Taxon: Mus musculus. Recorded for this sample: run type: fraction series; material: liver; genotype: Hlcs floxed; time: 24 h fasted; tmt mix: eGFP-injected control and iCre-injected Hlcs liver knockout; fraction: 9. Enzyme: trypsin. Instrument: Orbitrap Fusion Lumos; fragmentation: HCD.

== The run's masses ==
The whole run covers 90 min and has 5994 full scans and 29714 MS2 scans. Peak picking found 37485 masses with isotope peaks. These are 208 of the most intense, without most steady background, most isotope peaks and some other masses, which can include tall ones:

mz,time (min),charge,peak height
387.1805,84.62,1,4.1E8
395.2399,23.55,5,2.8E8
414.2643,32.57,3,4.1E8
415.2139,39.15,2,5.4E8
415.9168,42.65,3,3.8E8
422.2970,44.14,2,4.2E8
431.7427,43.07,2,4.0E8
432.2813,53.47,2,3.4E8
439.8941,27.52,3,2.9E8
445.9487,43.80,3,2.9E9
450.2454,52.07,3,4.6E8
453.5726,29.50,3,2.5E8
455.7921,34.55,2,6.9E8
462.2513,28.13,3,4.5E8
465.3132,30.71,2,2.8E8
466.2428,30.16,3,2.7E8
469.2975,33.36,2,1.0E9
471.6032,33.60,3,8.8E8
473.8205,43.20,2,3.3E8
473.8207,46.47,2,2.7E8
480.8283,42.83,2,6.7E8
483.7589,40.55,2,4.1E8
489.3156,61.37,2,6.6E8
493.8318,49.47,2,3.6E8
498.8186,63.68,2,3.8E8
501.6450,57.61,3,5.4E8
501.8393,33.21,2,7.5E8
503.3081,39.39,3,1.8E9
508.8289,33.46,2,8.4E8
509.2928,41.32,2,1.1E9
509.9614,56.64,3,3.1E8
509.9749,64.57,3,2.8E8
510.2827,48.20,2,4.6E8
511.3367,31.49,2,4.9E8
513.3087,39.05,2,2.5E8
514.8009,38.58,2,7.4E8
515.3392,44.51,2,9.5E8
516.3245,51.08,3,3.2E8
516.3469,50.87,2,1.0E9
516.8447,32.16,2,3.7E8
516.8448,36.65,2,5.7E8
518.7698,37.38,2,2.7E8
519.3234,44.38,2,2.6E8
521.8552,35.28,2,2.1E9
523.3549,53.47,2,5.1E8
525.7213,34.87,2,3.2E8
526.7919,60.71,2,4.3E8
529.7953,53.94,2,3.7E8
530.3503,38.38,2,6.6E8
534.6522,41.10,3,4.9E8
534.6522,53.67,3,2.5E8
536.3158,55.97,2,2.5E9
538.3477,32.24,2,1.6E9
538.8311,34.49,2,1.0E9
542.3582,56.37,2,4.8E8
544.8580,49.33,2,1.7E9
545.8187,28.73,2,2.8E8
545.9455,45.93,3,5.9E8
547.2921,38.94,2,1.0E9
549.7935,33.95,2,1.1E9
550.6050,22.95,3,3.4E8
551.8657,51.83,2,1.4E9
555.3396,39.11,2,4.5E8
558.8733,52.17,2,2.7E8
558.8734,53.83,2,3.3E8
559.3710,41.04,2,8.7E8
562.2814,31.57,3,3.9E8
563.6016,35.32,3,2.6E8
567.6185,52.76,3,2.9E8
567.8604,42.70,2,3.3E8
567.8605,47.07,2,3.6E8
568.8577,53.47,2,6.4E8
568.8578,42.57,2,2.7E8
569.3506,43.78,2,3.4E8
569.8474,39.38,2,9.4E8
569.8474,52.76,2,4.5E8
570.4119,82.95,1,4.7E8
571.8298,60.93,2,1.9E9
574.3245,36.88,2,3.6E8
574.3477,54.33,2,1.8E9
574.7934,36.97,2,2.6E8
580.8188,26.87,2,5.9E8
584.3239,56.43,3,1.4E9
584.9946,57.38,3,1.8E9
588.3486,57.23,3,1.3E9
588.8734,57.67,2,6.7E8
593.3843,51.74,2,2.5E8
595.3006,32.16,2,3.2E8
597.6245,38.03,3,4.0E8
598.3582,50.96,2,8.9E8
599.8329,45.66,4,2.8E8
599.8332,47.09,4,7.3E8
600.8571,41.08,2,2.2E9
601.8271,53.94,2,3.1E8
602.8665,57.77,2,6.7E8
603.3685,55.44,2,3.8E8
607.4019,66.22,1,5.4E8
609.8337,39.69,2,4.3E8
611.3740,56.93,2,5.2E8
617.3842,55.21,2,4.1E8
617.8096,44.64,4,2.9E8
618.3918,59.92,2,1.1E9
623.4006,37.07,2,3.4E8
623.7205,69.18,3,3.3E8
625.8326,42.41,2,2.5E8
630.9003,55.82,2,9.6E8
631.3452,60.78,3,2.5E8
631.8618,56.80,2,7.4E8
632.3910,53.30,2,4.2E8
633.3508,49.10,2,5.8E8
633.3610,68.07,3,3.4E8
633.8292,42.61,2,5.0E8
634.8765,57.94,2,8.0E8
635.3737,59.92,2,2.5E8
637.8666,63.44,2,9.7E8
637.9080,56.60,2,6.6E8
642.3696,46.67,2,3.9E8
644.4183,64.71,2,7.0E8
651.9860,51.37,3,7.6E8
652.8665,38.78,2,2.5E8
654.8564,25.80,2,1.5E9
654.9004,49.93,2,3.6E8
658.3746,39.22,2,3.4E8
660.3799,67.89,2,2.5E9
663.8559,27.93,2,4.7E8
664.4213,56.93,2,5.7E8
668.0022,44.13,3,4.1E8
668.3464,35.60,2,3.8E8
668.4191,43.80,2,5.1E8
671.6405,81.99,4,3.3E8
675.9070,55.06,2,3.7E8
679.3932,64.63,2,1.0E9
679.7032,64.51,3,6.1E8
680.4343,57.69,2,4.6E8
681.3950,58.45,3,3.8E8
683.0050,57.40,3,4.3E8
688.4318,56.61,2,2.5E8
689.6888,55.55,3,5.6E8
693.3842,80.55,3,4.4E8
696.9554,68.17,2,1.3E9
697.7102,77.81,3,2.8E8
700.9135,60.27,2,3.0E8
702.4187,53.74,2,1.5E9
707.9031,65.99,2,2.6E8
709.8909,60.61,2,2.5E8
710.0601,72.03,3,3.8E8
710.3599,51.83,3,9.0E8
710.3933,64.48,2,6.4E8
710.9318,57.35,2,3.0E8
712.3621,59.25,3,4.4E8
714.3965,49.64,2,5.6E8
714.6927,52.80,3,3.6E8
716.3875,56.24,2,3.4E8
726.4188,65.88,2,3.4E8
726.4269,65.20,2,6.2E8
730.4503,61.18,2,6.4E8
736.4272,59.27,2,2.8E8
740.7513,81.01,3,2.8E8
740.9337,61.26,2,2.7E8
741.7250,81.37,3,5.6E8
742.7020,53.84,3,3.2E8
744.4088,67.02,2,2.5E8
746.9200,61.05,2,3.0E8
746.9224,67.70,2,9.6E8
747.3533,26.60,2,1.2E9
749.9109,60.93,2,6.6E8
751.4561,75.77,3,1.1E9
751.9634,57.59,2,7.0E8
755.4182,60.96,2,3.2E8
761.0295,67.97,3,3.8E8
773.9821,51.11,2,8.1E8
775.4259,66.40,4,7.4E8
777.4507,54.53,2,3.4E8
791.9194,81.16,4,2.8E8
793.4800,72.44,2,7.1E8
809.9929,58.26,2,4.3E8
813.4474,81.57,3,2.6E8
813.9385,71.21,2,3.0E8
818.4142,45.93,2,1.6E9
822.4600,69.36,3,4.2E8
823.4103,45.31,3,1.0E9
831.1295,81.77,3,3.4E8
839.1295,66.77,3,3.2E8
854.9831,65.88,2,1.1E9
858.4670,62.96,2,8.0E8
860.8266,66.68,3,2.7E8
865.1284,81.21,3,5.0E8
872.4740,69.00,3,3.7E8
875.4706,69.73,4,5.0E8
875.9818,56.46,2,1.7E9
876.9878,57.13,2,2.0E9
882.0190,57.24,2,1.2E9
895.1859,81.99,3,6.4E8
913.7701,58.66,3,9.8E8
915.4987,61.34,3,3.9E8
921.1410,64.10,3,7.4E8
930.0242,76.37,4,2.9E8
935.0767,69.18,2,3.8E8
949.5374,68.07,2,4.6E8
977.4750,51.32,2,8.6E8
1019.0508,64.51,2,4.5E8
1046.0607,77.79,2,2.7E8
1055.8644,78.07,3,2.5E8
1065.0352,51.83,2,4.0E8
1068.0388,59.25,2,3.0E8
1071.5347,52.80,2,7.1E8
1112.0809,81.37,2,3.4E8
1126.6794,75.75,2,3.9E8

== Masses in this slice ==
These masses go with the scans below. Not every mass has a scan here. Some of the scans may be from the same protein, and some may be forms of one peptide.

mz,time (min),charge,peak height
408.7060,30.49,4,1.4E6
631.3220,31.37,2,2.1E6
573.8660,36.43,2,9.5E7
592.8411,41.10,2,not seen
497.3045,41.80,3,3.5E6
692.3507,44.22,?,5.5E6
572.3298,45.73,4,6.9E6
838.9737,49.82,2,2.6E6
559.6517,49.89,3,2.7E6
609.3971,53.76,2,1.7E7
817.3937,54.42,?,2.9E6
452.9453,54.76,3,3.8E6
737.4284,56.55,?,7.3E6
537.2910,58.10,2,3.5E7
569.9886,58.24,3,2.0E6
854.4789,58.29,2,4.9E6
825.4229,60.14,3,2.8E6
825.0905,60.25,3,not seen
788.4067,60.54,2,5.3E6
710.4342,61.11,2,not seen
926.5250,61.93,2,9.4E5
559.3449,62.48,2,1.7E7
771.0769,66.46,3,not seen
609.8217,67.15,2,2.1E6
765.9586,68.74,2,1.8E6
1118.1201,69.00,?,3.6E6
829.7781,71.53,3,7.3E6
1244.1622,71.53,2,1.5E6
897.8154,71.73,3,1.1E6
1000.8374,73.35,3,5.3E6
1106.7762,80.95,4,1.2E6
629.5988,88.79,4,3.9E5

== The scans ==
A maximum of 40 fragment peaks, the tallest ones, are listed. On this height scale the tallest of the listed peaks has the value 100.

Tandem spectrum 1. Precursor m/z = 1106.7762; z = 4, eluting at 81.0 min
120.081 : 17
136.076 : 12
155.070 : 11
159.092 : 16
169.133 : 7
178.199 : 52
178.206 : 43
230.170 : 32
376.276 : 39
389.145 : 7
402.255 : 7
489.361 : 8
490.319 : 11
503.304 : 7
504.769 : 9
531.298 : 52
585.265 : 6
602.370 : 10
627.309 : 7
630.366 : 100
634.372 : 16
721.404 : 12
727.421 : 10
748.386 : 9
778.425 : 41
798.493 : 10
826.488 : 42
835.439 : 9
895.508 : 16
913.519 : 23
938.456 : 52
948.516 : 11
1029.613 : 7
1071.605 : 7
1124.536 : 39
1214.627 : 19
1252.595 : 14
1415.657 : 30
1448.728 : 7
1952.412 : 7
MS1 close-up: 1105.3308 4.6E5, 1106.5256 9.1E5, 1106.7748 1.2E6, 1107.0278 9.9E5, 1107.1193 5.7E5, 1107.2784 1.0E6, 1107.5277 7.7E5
First choice: [TMT6plex]-ATEVPVSWDSFNNGDC[Carbamidomethyl]FILDLGNNIYQWC[Carbamidomethyl]GSGSNK[TMT6plex] picked at isotope +1 - 90%
Source protein: Gelsolin (Gsn, P13020)
Explained peaks:
* 120.08 = imm F
* 136.08 = imm Y
* 159.09 = imm W
* 230.17 = intact tag
* 376.28 = y_1
* 389.15 = int(SWD)
* 402.26 = b_2
* 490.32 = y_2
* 503.30 = a_3
* 531.30 = b_3
* 585.27 = int(PVSWD)
* 602.37 = a_4
* 630.37 = b_4
* 634.37 = y_4
* 721.40 = y_5
* 727.42 = b_5
* 778.43 = y_6
* 798.49 = a_6
* 826.49 = b_6
* 895.51 = b_7-H2O
* 913.52 = b_7
* 938.46 = y_7
* 1124.54 = y_8
* 1214.63 = b_9
* 1252.60 = y_9
* 1415.66 = y_10
* 1448.73 = b_11

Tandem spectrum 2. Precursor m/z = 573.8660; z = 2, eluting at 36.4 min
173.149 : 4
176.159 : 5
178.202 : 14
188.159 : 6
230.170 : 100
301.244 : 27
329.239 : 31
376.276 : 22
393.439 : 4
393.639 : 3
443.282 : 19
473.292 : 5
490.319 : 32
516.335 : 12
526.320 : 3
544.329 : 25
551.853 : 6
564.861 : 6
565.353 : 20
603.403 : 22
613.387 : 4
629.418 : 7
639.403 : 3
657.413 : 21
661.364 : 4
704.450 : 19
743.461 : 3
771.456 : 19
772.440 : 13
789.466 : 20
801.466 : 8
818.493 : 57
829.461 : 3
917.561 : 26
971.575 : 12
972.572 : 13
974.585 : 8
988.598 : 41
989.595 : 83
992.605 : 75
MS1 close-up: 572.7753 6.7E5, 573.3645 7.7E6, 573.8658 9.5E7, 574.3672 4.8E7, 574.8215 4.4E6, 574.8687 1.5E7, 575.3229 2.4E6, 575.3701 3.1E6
First choice: [TMT6plex]-TVNLGGK[TMT6plex] - 60%
Source protein: 5-oxoprolinase (Oplah, Q8K010), if the peptide is right
Explained peaks:
* 230.17 = intact tag
* 376.28 = y_1
* 473.29 = y_3-NH3
* 490.32 = y_3
* 516.34 = a_3
* 526.32 = b_3-H2O
* 544.33 = b_3
* 564.86 = parent-H2O++
* 565.35 = parent-NH3++
* 603.40 = y_4
* 629.42 = a_4
* 639.40 = b_4-H2O
* 657.41 = b_4
* 743.46 = a_6
* 771.46 = b_6

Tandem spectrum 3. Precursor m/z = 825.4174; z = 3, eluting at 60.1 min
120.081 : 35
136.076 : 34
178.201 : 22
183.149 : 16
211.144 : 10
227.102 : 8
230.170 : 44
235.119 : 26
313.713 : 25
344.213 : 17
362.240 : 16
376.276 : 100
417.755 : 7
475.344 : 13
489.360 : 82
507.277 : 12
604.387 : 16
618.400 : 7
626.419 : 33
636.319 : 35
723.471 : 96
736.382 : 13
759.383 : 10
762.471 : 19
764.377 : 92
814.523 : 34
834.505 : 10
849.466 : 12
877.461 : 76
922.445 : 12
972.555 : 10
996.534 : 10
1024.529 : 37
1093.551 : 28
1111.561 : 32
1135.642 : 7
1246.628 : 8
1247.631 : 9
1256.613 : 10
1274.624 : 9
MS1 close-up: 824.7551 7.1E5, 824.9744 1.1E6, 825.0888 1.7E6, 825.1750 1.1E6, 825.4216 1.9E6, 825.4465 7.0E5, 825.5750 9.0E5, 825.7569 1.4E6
First choice: [TMT6plex]-NYEQLFSYM[Oxidation]N[Deamidated]SQPHLK[TMT6plex] - 60%; or [TMT6plex]-NYEQLFSYM[Oxidation]NSQ[Deamidated]PHLK[TMT6plex] - 30%
Source protein: Alpha-mannosidase 2 (Man2a1, P27046)
Explained peaks, assuming the first:
* 120.08 = imm F
* 136.08 = imm Y
* 230.17 = intact tag
* 235.12 = int(PH)
* 313.71 = y_3++
* 344.21 = b_1
* 362.24 = y_4++
* 376.28 = y_1
* 417.76 = y_5-NH3++
* 489.36 = y_2
* 507.28 = b_2
* 626.42 = y_3
* 636.32 = b_3
* 723.47 = y_4
* 736.38 = a_4
* 764.38 = b_4
* 834.51 = y_5-NH3
* 849.47 = a_5
* 877.46 = b_5
* 996.53 = a_6
* 1024.53 = b_6
* 1093.55 = b_7-H2O
* 1111.56 = b_7
* 1246.63 = a_8
* 1247.63 = a_8 isotope
* 1256.61 = b_8-H2O
* 1274.62 = b_8

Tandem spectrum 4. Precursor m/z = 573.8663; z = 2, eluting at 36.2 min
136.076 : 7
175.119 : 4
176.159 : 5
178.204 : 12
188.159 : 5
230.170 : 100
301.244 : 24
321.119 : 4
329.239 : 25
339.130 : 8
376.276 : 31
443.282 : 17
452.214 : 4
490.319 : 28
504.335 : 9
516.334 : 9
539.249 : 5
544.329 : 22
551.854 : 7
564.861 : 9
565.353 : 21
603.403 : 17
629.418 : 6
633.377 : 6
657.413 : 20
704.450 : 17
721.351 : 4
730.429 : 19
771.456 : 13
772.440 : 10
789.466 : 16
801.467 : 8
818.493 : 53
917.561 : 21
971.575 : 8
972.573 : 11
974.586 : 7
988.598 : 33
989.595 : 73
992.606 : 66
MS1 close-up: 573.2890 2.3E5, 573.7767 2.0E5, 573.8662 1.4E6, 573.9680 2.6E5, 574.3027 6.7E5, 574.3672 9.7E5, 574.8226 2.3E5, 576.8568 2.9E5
First choice: unassigned

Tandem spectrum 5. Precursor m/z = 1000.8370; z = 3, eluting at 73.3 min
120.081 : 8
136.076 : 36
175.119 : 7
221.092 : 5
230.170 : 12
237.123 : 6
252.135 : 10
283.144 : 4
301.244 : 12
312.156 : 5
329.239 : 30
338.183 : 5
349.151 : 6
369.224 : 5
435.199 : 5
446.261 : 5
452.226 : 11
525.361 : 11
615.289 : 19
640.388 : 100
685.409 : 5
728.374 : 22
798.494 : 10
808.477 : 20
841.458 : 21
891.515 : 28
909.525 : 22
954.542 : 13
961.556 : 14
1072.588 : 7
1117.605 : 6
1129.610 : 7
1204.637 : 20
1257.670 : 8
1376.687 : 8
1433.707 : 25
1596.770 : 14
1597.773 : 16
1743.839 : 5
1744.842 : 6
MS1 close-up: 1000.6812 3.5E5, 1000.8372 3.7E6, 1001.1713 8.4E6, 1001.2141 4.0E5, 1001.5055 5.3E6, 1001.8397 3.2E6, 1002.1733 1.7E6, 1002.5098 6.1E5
First choice: [TMT6plex]-VPVDPATYGQFYGGDSYIILYNYR - 99%
Source protein: Gelsolin (Gsn, P13020)
Explained peaks:
* 120.08 = imm F
* 136.08 = imm Y
* 175.12 = y_1
* 221.09 = int(YG)
* 230.17 = intact tag
* 301.24 = a_1
* 312.16 = int(PVD)
* 329.24 = b_1
* 338.18 = y_2
* 349.15 = int(YGQ)
* 435.20 = y_3-NH3
* 452.23 = y_3
* 525.36 = b_3
* 615.29 = y_4
* 640.39 = b_4
* 728.37 = y_5
* 808.48 = b_6
* 841.46 = y_6
* 891.52 = b_7-H2O
* 909.53 = b_7
* 954.54 = y_7
* 1072.59 = b_8
* 1117.61 = y_8
* 1129.61 = b_9
* 1204.64 = y_9
* 1257.67 = b_10
* 1376.69 = y_11
* 1433.71 = y_12
* 1596.77 = y_13
* 1597.77 = y_13 isotope
* 1743.84 = y_14
* 1744.84 = y_14 isotope

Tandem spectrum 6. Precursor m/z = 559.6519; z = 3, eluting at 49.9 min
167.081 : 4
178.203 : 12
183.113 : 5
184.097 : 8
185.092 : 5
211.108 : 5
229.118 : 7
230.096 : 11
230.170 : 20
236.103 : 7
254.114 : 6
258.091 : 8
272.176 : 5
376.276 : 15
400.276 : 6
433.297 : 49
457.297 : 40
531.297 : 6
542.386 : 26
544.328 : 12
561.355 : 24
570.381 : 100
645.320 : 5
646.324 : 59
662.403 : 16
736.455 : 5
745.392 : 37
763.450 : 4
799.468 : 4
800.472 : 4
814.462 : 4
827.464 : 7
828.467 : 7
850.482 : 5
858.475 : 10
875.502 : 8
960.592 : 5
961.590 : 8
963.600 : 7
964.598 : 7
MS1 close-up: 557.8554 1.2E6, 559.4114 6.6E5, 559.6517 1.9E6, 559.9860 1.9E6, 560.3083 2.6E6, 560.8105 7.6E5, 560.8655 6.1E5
First choice: [TMT6plex]-GIGLPC[Carbamidomethyl]STTQGK[TMT6plex] - 99%
Source protein: Alpha-mannosidase 2 (Man2a1, P27046)
Explained peaks:
* 230.10 = int(PC[Carbamidomethyl]-CO)
* 230.17 = intact tag
* 258.09 = int(PC[Carbamidomethyl])
* 376.28 = y_1
* 400.28 = b_2
* 433.30 = y_2
* 457.30 = b_3
* 542.39 = a_4
* 544.33 = y_3-NH3
* 561.36 = y_3
* 570.38 = b_4
* 662.40 = y_4
* 763.45 = y_5
* 799.47 = a_6
* 827.46 = b_6
* 850.48 = y_6

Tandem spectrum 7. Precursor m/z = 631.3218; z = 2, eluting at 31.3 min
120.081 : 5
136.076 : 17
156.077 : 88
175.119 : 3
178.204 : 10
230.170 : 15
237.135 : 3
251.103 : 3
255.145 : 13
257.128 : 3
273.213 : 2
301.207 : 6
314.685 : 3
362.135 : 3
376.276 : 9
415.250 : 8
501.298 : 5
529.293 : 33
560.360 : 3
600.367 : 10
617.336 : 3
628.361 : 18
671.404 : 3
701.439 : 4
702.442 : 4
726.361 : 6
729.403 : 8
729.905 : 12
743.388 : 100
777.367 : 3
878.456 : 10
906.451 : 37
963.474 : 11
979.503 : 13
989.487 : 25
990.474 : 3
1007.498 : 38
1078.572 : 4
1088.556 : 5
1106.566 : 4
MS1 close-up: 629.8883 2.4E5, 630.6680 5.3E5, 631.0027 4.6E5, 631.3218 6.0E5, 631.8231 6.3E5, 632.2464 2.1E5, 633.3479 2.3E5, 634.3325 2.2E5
First choice: [TMT6plex]-ANNVDYTVH - 99%
Source protein: Tripeptidyl-peptidase 2 (Tpp2, Q64514)
Explained peaks:
* 136.08 = imm Y
* 156.08 = y_1
* 230.17 = intact tag
* 237.14 = y_2-H2O
* 255.15 = y_2
* 273.21 = a_1
* 301.21 = b_1
* 415.25 = b_2
* 501.30 = a_3
* 529.29 = b_3
* 600.37 = a_4
* 628.36 = b_4
* 726.36 = b_5-NH3
* 743.39 = b_5
* 878.46 = a_6
* 906.45 = b_6
* 979.50 = a_7
* 989.49 = b_7-H2O
* 990.47 = b_7-NH3
* 1007.50 = b_7
* 1078.57 = a_8
* 1088.56 = b_8-H2O
* 1106.57 = b_8

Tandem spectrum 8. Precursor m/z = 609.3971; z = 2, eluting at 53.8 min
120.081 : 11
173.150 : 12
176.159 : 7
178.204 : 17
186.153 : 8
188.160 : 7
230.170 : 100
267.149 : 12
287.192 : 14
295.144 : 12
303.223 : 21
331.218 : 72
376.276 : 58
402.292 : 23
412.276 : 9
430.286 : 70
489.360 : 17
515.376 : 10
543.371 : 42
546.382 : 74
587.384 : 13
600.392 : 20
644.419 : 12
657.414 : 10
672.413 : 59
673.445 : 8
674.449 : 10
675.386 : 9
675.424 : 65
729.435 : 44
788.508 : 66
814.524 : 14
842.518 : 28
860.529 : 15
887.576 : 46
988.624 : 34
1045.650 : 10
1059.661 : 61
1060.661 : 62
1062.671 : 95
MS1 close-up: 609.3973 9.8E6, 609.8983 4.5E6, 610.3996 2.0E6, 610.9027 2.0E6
First choice: [TMT6plex]-TVIEGLK[TMT6plex] - 99%
Source protein: Complement component C8 alpha chain (C8a, Q8K182)
Explained peaks:
* 230.17 = intact tag
* 303.22 = a_1
* 331.22 = b_1
* 376.28 = y_1
* 402.29 = a_2
* 412.28 = b_2-H2O
* 430.29 = b_2
* 489.36 = y_2
* 515.38 = a_3
* 543.37 = b_3
* 546.38 = y_3
* 600.39 = parent-H2O++
* 644.42 = a_4
* 657.41 = y_4-H2O
* 672.41 = b_4
* 675.42 = y_4
* 729.44 = b_5
* 788.51 = y_5
* 814.52 = a_6
* 842.52 = b_6
* 887.58 = y_6

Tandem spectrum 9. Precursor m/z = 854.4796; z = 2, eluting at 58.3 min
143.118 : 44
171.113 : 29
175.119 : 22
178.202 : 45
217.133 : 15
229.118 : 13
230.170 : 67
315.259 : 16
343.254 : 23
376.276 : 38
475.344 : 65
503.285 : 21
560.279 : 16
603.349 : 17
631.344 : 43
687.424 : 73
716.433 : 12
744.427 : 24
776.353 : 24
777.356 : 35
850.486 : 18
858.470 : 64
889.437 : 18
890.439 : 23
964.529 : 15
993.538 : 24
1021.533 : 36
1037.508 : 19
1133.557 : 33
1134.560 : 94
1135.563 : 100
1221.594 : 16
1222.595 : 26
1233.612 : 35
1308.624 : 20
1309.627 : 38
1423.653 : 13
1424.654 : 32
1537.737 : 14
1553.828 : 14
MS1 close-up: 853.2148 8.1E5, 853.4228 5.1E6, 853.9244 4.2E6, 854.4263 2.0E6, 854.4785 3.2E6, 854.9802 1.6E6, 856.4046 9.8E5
First choice: [TMT6plex]-LC[Carbamidomethyl]QLNYPDVK[TMT6plex] - 99%
Source protein: NAD-capped RNA hydrolase NUDT12 (Nudt12, Q9DCN1)
Explained peaks:
* 230.17 = intact tag
* 315.26 = a_1
* 343.25 = b_1
* 376.28 = y_1
* 475.34 = y_2
* 503.29 = b_2
* 631.34 = b_3
* 687.42 = y_4
* 716.43 = a_4
* 744.43 = b_4
* 850.49 = y_5
* 858.47 = b_5
* 964.53 = y_6
* 993.54 = a_6
* 1021.53 = b_6
* 1233.61 = b_8

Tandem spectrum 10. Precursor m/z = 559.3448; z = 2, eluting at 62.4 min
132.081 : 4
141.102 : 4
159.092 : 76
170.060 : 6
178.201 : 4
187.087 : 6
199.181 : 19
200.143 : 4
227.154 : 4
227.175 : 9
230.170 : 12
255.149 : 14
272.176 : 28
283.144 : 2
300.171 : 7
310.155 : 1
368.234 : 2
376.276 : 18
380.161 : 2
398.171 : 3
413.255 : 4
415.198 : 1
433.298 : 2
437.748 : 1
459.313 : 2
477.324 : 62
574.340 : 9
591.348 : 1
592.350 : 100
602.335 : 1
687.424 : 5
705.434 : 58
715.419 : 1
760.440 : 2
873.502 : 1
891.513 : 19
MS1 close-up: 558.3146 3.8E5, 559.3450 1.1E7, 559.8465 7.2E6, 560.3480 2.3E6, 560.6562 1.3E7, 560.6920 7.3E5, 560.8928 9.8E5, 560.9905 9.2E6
First choice: LLWIDTK[TMT6plex] - 99%
Source protein: Mitochondrial proton/calcium exchanger protein (Letm1, Q9Z2I0) (or a close relative)
Explained peaks:
* 159.09 = imm W
* 199.18 = a_2
* 227.18 = b_2
* 230.17 = intact tag
* 272.18 = int(LW-CO)
* 300.17 = int(LW)
* 376.28 = y_1
* 413.26 = b_3
* 415.20 = int(WID)
* 437.75 = y_5-NH3++
* 459.31 = y_2-H2O
* 477.32 = y_2
* 574.34 = y_3-H2O
* 592.35 = y_3
* 687.42 = y_4-H2O
* 705.43 = y_4
* 873.50 = y_5-H2O
* 891.51 = y_5

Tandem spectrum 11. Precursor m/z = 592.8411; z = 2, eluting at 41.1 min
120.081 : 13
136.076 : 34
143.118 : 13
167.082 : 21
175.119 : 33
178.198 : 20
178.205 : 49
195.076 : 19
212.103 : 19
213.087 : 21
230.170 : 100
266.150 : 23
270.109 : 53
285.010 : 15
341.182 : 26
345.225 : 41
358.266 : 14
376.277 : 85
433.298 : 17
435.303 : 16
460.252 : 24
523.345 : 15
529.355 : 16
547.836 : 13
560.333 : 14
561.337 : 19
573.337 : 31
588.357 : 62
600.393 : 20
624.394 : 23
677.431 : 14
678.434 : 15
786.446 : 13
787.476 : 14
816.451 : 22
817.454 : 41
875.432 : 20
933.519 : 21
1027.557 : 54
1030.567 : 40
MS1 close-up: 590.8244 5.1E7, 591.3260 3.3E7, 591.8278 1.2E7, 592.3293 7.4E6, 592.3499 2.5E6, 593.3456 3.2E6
First choice: [TMT6plex]-SVLAWHSR - 90%
Source protein: NAD-capped RNA hydrolase NUDT12 (Nudt12, Q9DCN1)
Explained peaks:
* 175.12 = y_1
* 230.17 = intact tag
* 529.36 = b_3
* 600.39 = b_4

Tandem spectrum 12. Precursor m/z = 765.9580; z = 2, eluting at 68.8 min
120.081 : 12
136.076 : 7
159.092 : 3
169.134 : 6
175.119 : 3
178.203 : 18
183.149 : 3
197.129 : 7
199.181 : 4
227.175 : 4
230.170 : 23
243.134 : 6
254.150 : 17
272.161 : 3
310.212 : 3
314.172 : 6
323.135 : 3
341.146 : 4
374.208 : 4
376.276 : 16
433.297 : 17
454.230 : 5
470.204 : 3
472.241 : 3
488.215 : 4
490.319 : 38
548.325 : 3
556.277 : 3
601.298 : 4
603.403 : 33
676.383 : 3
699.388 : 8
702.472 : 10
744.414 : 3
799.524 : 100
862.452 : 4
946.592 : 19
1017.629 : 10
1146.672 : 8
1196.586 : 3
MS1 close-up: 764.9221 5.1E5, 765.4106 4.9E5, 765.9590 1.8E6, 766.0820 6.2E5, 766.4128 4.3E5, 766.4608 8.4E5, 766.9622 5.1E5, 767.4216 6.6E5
First choice: GTLIEAFPVLGGK[TMT6plex] - 99%
Source protein: Tripeptidyl-peptidase 2 (Tpp2, Q64514)
Explained peaks:
* 120.08 = imm F
* 169.13 = int(PV-CO)
* 197.13 = int(PV)
* 199.18 = int(LI-CO)
* 227.18 = int(LI)
* 230.17 = intact tag
* 243.13 = int(IE)
* 254.15 = b_3-H2O
* 272.16 = b_3
* 310.21 = int(PVL)
* 314.17 = int(IEA)
* 376.28 = y_1
* 433.30 = y_2
* 490.32 = y_3
* 603.40 = y_4
* 702.47 = y_5
* 799.52 = y_6
* 946.59 = y_7
* 1017.63 = y_8
* 1146.67 = y_9

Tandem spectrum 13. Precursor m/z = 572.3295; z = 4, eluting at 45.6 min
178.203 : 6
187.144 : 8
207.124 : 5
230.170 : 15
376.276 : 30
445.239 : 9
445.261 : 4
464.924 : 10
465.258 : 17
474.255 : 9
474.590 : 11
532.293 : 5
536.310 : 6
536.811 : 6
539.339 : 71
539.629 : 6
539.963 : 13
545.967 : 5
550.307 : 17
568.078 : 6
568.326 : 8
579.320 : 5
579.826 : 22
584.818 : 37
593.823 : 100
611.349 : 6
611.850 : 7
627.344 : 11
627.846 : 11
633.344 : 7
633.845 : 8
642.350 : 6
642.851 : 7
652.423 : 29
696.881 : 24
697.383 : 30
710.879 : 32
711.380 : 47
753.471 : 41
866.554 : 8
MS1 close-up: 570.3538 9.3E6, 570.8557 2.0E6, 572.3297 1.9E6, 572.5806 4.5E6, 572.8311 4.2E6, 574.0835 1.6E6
First choice: [TMT6plex]-NTSSNRPLSPHLTIYK[TMT6plex] - 99%
Source protein: Succinate dehydrogenase cytochrome b560 subunit, mitochondrial (Sdhc, Q9CZB0)
Explained peaks:
* 230.17 = intact tag
* 376.28 = y_1
* 445.24 = b_6++
* 445.26 = b_2
* 474.26 = b_11+++
* 474.59 = b_11+++ isotope
* 532.29 = b_3
* 539.34 = y_2
* 550.31 = b_8++
* 568.08 = parent-NH3++++
* 568.33 = parent-NH3++++ isotope
* 584.82 = b_9-H2O++
* 593.82 = b_9++
* 633.34 = b_10-H2O++
* 633.85 = b_10-H2O++ isotope
* 642.35 = b_10++
* 642.85 = b_10++ isotope
* 652.42 = y_3
* 710.88 = b_11++
* 711.38 = b_11++ isotope
* 753.47 = y_4
* 866.55 = y_5

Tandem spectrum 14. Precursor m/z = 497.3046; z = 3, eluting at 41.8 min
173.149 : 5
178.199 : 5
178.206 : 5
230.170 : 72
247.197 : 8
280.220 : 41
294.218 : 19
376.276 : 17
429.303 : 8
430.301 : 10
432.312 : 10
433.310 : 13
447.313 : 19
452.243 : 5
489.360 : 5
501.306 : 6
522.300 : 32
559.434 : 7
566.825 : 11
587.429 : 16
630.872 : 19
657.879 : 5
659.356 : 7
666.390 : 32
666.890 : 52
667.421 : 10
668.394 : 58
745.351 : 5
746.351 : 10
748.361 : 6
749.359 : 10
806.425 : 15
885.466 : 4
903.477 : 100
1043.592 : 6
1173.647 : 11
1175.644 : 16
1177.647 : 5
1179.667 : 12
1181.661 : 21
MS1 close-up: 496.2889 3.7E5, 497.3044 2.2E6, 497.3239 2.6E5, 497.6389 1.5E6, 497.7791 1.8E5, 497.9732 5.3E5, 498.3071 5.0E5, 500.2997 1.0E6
First choice: [TMT6plex]-K[TMT6plex]PPM[Oxidation]DAK[TMT6plex] - 95%
Source protein: Glutathione S-transferase A1 (Gsta1, P13745)
Explained peaks:
* 230.17 = intact tag
* 294.22 = b_1++
* 376.28 = y_1
* 429.30 = y_2-H2O
* 447.31 = y_2
* 452.24 = y_6++
* 522.30 = b_5++
* 559.43 = a_1
* 587.43 = b_1
* 806.43 = y_5
* 885.47 = y_6-H2O
* 903.48 = y_6
* 1043.59 = b_5

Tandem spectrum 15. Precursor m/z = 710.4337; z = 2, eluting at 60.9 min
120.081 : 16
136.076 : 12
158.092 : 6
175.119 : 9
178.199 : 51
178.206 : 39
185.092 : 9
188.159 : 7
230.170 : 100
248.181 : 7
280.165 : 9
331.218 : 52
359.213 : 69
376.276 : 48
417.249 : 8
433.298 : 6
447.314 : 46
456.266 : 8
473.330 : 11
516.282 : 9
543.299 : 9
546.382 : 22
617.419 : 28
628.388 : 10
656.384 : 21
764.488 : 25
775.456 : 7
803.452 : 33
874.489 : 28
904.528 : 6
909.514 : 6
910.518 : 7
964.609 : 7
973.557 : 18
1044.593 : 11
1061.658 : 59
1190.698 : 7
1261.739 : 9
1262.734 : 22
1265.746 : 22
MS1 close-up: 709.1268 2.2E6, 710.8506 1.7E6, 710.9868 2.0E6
First choice: [TMT6plex]-EPSLFAVAK[TMT6plex] - 99%
Source protein: Protein MON2 homolog (Mon2, Q80TL7)
Explained peaks:
* 120.08 = imm F
* 185.09 = int(PS)
* 230.17 = intact tag
* 331.22 = a_1
* 359.21 = b_1
* 376.28 = y_1
* 447.31 = y_2
* 456.27 = b_2
* 516.28 = int(PSLFA)
* 543.30 = b_3
* 546.38 = y_3
* 617.42 = y_4
* 628.39 = a_4
* 656.38 = b_4
* 764.49 = y_5
* 775.46 = a_5
* 803.45 = b_5
* 874.49 = b_6
* 964.61 = y_7
* 973.56 = b_7
* 1044.59 = b_8
* 1061.66 = y_8

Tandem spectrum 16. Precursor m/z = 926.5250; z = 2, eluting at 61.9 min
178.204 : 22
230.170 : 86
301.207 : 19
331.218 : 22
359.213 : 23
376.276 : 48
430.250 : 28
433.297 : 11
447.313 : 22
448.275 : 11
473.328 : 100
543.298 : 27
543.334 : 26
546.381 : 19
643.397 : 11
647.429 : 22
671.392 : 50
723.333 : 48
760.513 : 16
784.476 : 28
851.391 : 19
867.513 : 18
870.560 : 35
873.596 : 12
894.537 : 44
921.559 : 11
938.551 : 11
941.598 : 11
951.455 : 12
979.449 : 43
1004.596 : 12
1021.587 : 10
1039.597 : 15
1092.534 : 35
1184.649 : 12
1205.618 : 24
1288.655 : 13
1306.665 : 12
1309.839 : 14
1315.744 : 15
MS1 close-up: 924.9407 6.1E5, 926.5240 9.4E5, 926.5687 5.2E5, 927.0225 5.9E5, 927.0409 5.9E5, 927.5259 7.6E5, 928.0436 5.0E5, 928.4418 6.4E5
First choice: [TMT6plex]-AFC[Carbamidomethyl]DQQLLTVAK[TMT6plex] - 99%
Source protein: Glutamyl-tRNA(Gln) amidotransferase subunit A, mitochondrial (Qrsl1, Q9CZN8)
Explained peaks:
* 230.17 = intact tag
* 301.21 = b_1
* 376.28 = y_1
* 447.31 = y_2
* 448.28 = b_2
* 546.38 = y_3
* 647.43 = y_4
* 723.33 = b_4
* 760.51 = y_5
* 851.39 = b_5
* 873.60 = y_6
* 951.46 = a_6
* 979.45 = b_6
* 1092.53 = b_7
* 1205.62 = b_8
* 1288.66 = b_9-H2O
* 1306.67 = b_9

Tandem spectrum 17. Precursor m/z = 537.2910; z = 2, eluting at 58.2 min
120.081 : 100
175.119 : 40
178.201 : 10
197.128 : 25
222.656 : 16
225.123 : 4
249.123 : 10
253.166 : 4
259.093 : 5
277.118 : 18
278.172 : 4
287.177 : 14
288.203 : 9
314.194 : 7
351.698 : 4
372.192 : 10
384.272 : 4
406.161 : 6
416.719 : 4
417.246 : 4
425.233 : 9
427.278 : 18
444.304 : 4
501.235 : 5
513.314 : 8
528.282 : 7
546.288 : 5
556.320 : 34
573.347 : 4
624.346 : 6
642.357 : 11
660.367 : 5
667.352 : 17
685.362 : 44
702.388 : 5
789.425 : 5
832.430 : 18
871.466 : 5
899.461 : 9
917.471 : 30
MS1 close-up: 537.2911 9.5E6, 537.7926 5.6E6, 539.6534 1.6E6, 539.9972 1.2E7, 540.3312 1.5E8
First choice: unknown

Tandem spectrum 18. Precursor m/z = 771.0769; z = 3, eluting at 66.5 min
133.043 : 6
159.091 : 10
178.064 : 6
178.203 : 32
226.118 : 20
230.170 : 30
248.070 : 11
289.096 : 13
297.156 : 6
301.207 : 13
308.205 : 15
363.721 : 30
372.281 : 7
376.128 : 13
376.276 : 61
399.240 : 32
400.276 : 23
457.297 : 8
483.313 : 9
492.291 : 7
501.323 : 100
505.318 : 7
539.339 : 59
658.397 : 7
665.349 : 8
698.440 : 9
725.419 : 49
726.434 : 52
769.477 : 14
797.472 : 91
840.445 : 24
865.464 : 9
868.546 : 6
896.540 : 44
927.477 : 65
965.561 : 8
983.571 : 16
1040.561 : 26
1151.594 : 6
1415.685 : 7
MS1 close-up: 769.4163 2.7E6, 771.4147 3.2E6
First choice: [TMT6plex]-AVTPQAVSC[Carbamidomethyl]QLSDWYK[TMT6plex] - 99%
Source protein: Complement component C8 alpha chain (C8a, Q8K182)
Explained peaks:
* 133.04 = imm C(cam)
* 159.09 = imm W
* 226.12 = int(PQ)
* 230.17 = intact tag
* 248.07 = int(SC[Carbamidomethyl])
* 289.10 = int(C[Carbamidomethyl]Q)
* 297.16 = int(PQA)
* 301.21 = b_1
* 372.28 = a_2
* 376.13 = int(SC[Carbamidomethyl]Q)
* 376.28 = y_1
* 400.28 = b_2
* 483.31 = b_3-H2O
* 501.32 = b_3
* 539.34 = y_2
* 698.44 = a_5
* 725.42 = y_3
* 726.43 = b_5
* 769.48 = a_6
* 797.47 = b_6
* 840.45 = y_4
* 868.55 = a_7
* 896.54 = b_7
* 927.48 = y_5
* 965.56 = b_8-H2O
* 983.57 = b_8
* 1040.56 = y_6
* 1151.59 = y_7-NH3
* 1415.69 = y_9

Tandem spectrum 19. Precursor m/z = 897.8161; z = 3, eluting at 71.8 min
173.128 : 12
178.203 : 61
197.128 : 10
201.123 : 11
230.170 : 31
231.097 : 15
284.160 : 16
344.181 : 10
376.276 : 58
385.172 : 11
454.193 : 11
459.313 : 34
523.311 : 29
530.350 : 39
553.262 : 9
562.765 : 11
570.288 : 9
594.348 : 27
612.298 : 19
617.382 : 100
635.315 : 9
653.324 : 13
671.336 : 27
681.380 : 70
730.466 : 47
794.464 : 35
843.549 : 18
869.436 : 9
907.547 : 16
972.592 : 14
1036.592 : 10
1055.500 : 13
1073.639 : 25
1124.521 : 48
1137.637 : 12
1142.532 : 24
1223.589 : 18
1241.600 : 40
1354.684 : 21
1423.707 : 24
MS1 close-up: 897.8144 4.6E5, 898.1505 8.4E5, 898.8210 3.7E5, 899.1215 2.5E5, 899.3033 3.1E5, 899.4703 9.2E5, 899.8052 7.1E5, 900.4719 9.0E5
First choice: LGPSQSTPTGESVISITELISAM[Oxidation]K[TMT6plex] - 99%
Source protein: Mitochondrial proton/calcium exchanger protein (Letm1, Q9Z2I0)
Explained peaks:
* 173.13 = int(IS-CO)
* 201.12 = int(IS)
* 230.17 = intact tag
* 231.10 = int(TE)
* 344.18 = int(ITE)
* 376.28 = y_1
* 385.17 = int(PTGE)
* 459.31 = y_2-CH4SO
* 523.31 = y_2
* 530.35 = y_3-CH4SO
* 553.26 = b_6-NH3
* 570.29 = b_6
* 594.35 = y_3
* 617.38 = y_4-CH4SO
* 653.32 = b_7-H2O
* 671.34 = b_7
* 681.38 = y_4
* 730.47 = y_5-CH4SO
* 794.46 = y_5
* 843.55 = y_6-CH4SO
* 869.44 = b_9
* 907.55 = y_6
* 972.59 = y_7-CH4SO
* 1036.59 = y_7
* 1055.50 = b_11
* 1073.64 = y_8-CH4SO
* 1124.52 = b_12-H2O
* 1137.64 = y_8
* 1142.53 = b_12
* 1223.59 = b_13-H2O
* 1241.60 = b_13
* 1354.68 = b_14
* 1423.71 = b_15-H2O

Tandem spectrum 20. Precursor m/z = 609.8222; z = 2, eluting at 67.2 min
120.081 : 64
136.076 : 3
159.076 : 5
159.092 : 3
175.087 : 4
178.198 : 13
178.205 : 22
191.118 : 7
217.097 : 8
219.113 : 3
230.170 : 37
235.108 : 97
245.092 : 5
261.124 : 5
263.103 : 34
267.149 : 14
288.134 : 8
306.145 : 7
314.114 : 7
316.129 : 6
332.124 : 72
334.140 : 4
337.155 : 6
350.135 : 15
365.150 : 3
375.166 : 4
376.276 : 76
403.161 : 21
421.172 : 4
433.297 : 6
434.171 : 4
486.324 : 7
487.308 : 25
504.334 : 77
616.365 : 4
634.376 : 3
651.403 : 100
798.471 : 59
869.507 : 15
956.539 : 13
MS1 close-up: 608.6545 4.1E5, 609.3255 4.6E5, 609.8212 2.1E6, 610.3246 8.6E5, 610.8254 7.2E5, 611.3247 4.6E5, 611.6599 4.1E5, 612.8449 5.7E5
First choice: DFSAFFQK[TMT6plex] - 99%
Source protein: Mitochondrial proton/calcium exchanger protein (Letm1, Q9Z2I0)
Explained peaks:
* 120.08 = imm F
* 159.08 = int(SA)
* 191.12 = int(AF-CO)
* 219.11 = int(AF)
* 230.17 = intact tag
* 235.11 = a_2
* 245.09 = b_2-H2O
* 263.10 = b_2
* 288.13 = int(FSA-H2O)
* 306.15 = int(FSA)
* 332.12 = b_3-H2O
* 350.14 = b_3
* 376.28 = y_1
* 403.16 = b_4-H2O
* 421.17 = b_4
* 486.32 = y_2-H2O
* 487.31 = y_2-NH3
* 504.33 = y_2
* 634.38 = y_3-NH3
* 651.40 = y_3
* 798.47 = y_4
* 869.51 = y_5
* 956.54 = y_6

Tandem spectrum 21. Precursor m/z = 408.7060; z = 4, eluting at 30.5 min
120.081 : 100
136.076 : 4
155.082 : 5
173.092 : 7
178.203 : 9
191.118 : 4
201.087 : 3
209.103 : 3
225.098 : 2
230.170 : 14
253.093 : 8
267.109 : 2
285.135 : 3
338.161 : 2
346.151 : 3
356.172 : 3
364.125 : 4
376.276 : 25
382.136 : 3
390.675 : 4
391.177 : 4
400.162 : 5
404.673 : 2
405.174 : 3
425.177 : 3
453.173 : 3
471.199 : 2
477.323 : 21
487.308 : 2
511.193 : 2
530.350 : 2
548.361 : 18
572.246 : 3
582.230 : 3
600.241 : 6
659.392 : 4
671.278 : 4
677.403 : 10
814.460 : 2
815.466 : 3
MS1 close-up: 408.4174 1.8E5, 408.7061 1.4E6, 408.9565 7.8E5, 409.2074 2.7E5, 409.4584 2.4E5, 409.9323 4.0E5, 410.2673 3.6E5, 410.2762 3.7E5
First choice: FAEDHFAHEATK[TMT6plex] - 99%
Source protein: Spectrin alpha chain, erythrocytic 1 (Spta1, P08032)
Explained peaks:
* 120.08 = imm F
* 155.08 = int(AT-H2O)
* 173.09 = int(AT)
* 191.12 = a_2
* 201.09 = int(AE)
* 209.10 = int(AH)
* 225.10 = int(DH-CO)
* 230.17 = intact tag
* 253.09 = int(DH)
* 267.11 = int(HE)
* 285.14 = int(HF)
* 356.17 = int(HFA)
* 364.13 = int(EDH-H2O)
* 376.28 = y_1
* 382.14 = int(EDH)
* 400.16 = int(DHF)
* 453.17 = int(AEDH)
* 471.20 = int(DHFA)
* 477.32 = y_2
* 530.35 = y_3-H2O
* 548.36 = y_3
* 572.25 = a_5
* 582.23 = b_5-H2O
* 600.24 = b_5
* 659.39 = y_4-H2O
* 677.40 = y_4
* 814.46 = y_5

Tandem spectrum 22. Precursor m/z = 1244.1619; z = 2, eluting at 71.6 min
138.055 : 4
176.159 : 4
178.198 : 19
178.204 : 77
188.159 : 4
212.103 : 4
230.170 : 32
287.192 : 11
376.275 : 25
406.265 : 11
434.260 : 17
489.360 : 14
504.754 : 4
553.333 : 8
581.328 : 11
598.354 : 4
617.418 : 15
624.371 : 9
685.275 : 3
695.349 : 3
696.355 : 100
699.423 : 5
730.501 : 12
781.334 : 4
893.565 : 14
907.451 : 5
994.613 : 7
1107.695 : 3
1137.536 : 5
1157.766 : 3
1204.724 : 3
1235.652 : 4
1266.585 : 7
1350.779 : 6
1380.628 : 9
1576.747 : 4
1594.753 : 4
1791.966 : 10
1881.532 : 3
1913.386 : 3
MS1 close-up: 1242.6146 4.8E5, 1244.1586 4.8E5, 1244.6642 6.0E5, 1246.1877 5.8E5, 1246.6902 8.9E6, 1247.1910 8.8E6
First choice: [TMT6plex]-GFFDPNTEENLTYLQLK[TMT6plex] - 99%
Source protein: Desmoplakin (Dsp, E9Q557)
Explained peaks:
* 212.10 = int(PN)
* 230.17 = intact tag
* 287.19 = b_1
* 376.28 = y_1
* 406.27 = a_2
* 434.26 = b_2
* 489.36 = y_2
* 553.33 = a_3
* 581.33 = b_3
* 617.42 = y_3
* 685.28 = int(PNTEEN)
* 696.36 = b_4
* 730.50 = y_4
* 893.57 = y_5
* 907.45 = b_6
* 994.61 = y_6
* 1107.70 = y_7
* 1137.54 = b_8
* 1235.65 = parent-NH3++
* 1266.59 = b_9
* 1350.78 = y_9
* 1380.63 = b_10
* 1576.75 = b_12-H2O
* 1594.75 = b_12
* 1791.97 = y_13

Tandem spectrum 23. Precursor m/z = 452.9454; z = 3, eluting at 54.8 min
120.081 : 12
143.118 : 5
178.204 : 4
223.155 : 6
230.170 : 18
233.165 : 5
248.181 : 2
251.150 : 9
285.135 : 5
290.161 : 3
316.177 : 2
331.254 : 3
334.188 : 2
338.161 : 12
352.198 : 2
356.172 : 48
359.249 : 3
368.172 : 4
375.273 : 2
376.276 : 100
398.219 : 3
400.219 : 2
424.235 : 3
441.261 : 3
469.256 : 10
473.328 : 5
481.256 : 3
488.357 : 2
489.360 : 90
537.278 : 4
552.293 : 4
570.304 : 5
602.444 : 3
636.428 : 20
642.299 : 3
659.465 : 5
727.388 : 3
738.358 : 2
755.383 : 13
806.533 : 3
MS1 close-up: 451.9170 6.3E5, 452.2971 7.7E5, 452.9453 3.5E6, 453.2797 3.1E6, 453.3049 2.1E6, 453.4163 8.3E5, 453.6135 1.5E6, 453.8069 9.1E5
First choice: AFHITQGLLK[TMT6plex] - 99%
Source protein: Phosphoribosylformylglycinamidine synthase (Pfas, Q5SUR0)
Explained peaks:
* 120.08 = imm F
* 223.16 = int(HI-CO)
* 230.17 = intact tag
* 251.15 = int(HI)
* 285.14 = int(FH)
* 334.19 = int(HIT-H2O)
* 338.16 = b_3-H2O
* 352.20 = int(HIT)
* 356.17 = b_3
* 359.25 = y_1-NH3
* 376.28 = y_1
* 398.22 = int(FHI)
* 400.22 = int(ITQG)
* 441.26 = a_4
* 469.26 = b_4
* 489.36 = y_2
* 552.29 = b_5-H2O
* 570.30 = b_5
* 602.44 = y_3
* 659.47 = y_4
* 727.39 = a_7
* 738.36 = b_7-NH3
* 755.38 = b_7

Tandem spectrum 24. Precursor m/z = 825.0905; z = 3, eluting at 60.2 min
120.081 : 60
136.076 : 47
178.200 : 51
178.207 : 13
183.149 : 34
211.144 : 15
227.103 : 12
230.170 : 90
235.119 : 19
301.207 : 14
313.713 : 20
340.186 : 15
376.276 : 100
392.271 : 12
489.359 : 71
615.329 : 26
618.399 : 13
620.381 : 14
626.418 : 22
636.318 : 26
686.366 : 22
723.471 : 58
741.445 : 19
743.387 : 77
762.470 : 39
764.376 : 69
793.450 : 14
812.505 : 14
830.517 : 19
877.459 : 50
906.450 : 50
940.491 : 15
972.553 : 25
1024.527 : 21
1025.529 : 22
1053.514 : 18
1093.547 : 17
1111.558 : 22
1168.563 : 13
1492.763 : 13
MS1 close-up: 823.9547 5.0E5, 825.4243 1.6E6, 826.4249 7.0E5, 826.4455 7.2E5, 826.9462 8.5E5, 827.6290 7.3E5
First choice: [TMT6plex]-NYEQLFSYM[Oxidation]NSQPHLK[TMT6plex] - 99%
Source protein: Alpha-mannosidase 2 (Man2a1, P27046)
Explained peaks:
* 120.08 = imm F
* 136.08 = imm Y
* 230.17 = intact tag
* 235.12 = int(PH)
* 313.71 = y_3++
* 376.28 = y_1
* 489.36 = y_2
* 626.42 = y_3
* 636.32 = b_3
* 723.47 = y_4
* 764.38 = b_4
* 877.46 = b_5
* 1024.53 = b_6
* 1025.53 = b_6 isotope
* 1093.55 = b_7-H2O
* 1111.56 = b_7

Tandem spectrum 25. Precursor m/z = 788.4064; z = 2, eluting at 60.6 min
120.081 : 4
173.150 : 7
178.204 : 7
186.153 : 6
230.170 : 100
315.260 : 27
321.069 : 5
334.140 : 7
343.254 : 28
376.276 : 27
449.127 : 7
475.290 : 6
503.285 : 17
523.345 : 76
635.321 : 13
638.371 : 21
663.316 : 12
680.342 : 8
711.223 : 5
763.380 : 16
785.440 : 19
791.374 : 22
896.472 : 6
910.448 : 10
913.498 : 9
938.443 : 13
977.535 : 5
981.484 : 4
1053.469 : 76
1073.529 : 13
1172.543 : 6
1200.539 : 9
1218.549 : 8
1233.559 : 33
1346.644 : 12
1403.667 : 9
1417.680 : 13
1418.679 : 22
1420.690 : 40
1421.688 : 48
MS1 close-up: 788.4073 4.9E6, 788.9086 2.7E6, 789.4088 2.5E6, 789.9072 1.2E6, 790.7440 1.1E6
First choice: [TMT6plex]-IC[Carbamidomethyl]C[Carbamidomethyl]QFDFK[TMT6plex] - 99%
Source protein: Alpha-mannosidase 2 (Man2a1, P27046) (or a close relative)
Explained peaks:
* 120.08 = imm F
* 230.17 = intact tag
* 315.26 = a_1
* 321.07 = int(C[Carbamidomethyl]C[Carbamidomethyl])
* 343.25 = b_1
* 376.28 = y_1
* 449.13 = int(C[Carbamidomethyl]C[Carbamidomethyl]Q)
* 475.29 = a_2
* 503.29 = b_2
* 523.35 = y_2
* 635.32 = a_3
* 638.37 = y_3
* 663.32 = b_3
* 763.38 = a_4
* 785.44 = y_4
* 791.37 = b_4
* 896.47 = y_5-NH3
* 910.45 = a_5
* 913.50 = y_5
* 938.44 = b_5
* 1053.47 = b_6
* 1073.53 = y_6
* 1172.54 = a_7
* 1200.54 = b_7
* 1233.56 = y_7

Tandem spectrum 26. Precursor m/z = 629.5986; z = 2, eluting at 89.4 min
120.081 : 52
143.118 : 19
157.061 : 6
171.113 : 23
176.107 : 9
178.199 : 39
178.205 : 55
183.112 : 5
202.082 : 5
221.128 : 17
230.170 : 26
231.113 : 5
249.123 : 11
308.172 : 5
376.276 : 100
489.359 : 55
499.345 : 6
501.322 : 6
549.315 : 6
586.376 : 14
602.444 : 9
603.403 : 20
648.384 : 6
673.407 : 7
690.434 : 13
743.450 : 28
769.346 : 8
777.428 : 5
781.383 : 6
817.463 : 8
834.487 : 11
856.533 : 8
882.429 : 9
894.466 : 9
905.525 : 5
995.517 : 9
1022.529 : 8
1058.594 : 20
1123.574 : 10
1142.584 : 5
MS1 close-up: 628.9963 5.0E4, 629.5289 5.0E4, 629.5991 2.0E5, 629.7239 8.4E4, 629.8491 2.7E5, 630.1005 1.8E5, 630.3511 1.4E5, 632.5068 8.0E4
First choice: unknown

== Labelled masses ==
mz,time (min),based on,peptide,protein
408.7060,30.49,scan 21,FAEDHFAHEATK[TMT6plex],Spta1
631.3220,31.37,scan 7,[TMT6plex]-ANNVDYTVH,Tpp2
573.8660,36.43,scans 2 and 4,[TMT6plex]-TVNLGGK[TMT6plex] (uncertain),"Oplah, if the peptide is right"
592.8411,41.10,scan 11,[TMT6plex]-SVLAWHSR,Nudt12
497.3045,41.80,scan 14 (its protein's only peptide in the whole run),[TMT6plex]-K[TMT6plex]PPM[Oxidation]DAK[TMT6plex],Gsta1 (rests on one peptide)
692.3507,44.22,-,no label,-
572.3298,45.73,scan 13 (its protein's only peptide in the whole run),[TMT6plex]-NTSSNRPLSPHLTIYK[TMT6plex],Sdhc (rests on one peptide)
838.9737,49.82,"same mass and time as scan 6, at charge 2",[TMT6plex]-GIGLPC[Carbamidomethyl]STTQGK[TMT6plex],Man2a1
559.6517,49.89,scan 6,[TMT6plex]-GIGLPC[Carbamidomethyl]STTQGK[TMT6plex],Man2a1
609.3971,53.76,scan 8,[TMT6plex]-TVIEGLK[TMT6plex],C8a
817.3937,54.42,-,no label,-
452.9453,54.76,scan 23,AFHITQGLLK[TMT6plex],Pfas
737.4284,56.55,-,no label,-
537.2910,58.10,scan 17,no label,-
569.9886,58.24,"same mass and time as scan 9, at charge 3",[TMT6plex]-LC[Carbamidomethyl]QLNYPDVK[TMT6plex],Nudt12
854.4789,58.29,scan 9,[TMT6plex]-LC[Carbamidomethyl]QLNYPDVK[TMT6plex],Nudt12
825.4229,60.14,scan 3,[TMT6plex]-NYEQLFSYM[Oxidation]N[Deamidated]SQPHLK[TMT6plex] (uncertain),Man2a1
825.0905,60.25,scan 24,[TMT6plex]-NYEQLFSYM[Oxidation]NSQPHLK[TMT6plex],Man2a1
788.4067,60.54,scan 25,[TMT6plex]-IC[Carbamidomethyl]C[Carbamidomethyl]QFDFK[TMT6plex],Man2a1 (or a close relative)
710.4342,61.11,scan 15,[TMT6plex]-EPSLFAVAK[TMT6plex],Mon2
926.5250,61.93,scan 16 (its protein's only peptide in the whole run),[TMT6plex]-AFC[Carbamidomethyl]DQQLLTVAK[TMT6plex],Qrsl1 (rests on one peptide)
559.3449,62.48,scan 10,LLWIDTK[TMT6plex],Letm1 (or a close relative)
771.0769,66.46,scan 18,[TMT6plex]-AVTPQAVSC[Carbamidomethyl]QLSDWYK[TMT6plex],C8a
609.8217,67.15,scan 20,DFSAFFQK[TMT6plex],Letm1
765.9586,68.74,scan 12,GTLIEAFPVLGGK[TMT6plex],Tpp2
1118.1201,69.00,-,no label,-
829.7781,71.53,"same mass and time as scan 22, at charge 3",[TMT6plex]-GFFDPNTEENLTYLQLK[TMT6plex],Dsp
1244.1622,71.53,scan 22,[TMT6plex]-GFFDPNTEENLTYLQLK[TMT6plex],Dsp
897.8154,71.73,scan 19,LGPSQSTPTGESVISITELISAM[Oxidation]K[TMT6plex],Letm1
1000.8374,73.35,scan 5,[TMT6plex]-VPVDPATYGQFYGGDSYIILYNYR,Gsn
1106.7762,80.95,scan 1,[TMT6plex]-ATEVPVSWDSFNNGDC[Carbamidomethyl]FILDLGNNIYQWC[Carbamidomethyl]GSGSNK[TMT6plex] picked at isotope +1,Gsn
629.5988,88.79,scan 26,no label,-

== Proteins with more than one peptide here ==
- Scans 1 and 5: 2 peptides of Gelsolin (Gsn, P13020). These scans cover residues 198-232 and 456-479 of its 780 residues.
- Scans 3, 6, 24 and 25: 3 peptides of Alpha-mannosidase 2 (Man2a1, P27046). These scans cover residues 365-372, 440-455 and 1087-1098 of its 1150 residues. 1 of the peptides could also come from a close relative.
- Scans 7 and 12: 2 peptides of Tripeptidyl-peptidase 2 (Tpp2, Q64514). These scans cover residues 468-476 and 716-728 of its 1262 residues.
- Scans 8 and 18: 2 peptides of Complement component C8 alpha chain (C8a, Q8K182). These scans cover residues 31-46 and 531-537 of its 587 residues.
- Scans 9 and 11: 2 peptides of NAD-capped RNA hydrolase NUDT12 (Nudt12, Q9DCN1). These scans cover residues 176-185 and 273-280 of its 462 residues.
- Scans 10, 19 and 20: 3 peptides of Mitochondrial proton/calcium exchanger protein (Letm1, Q9Z2I0). These scans cover residues 169-175, 284-291 and 634-657 of its 738 residues. 1 of the peptides could also come from a close relative.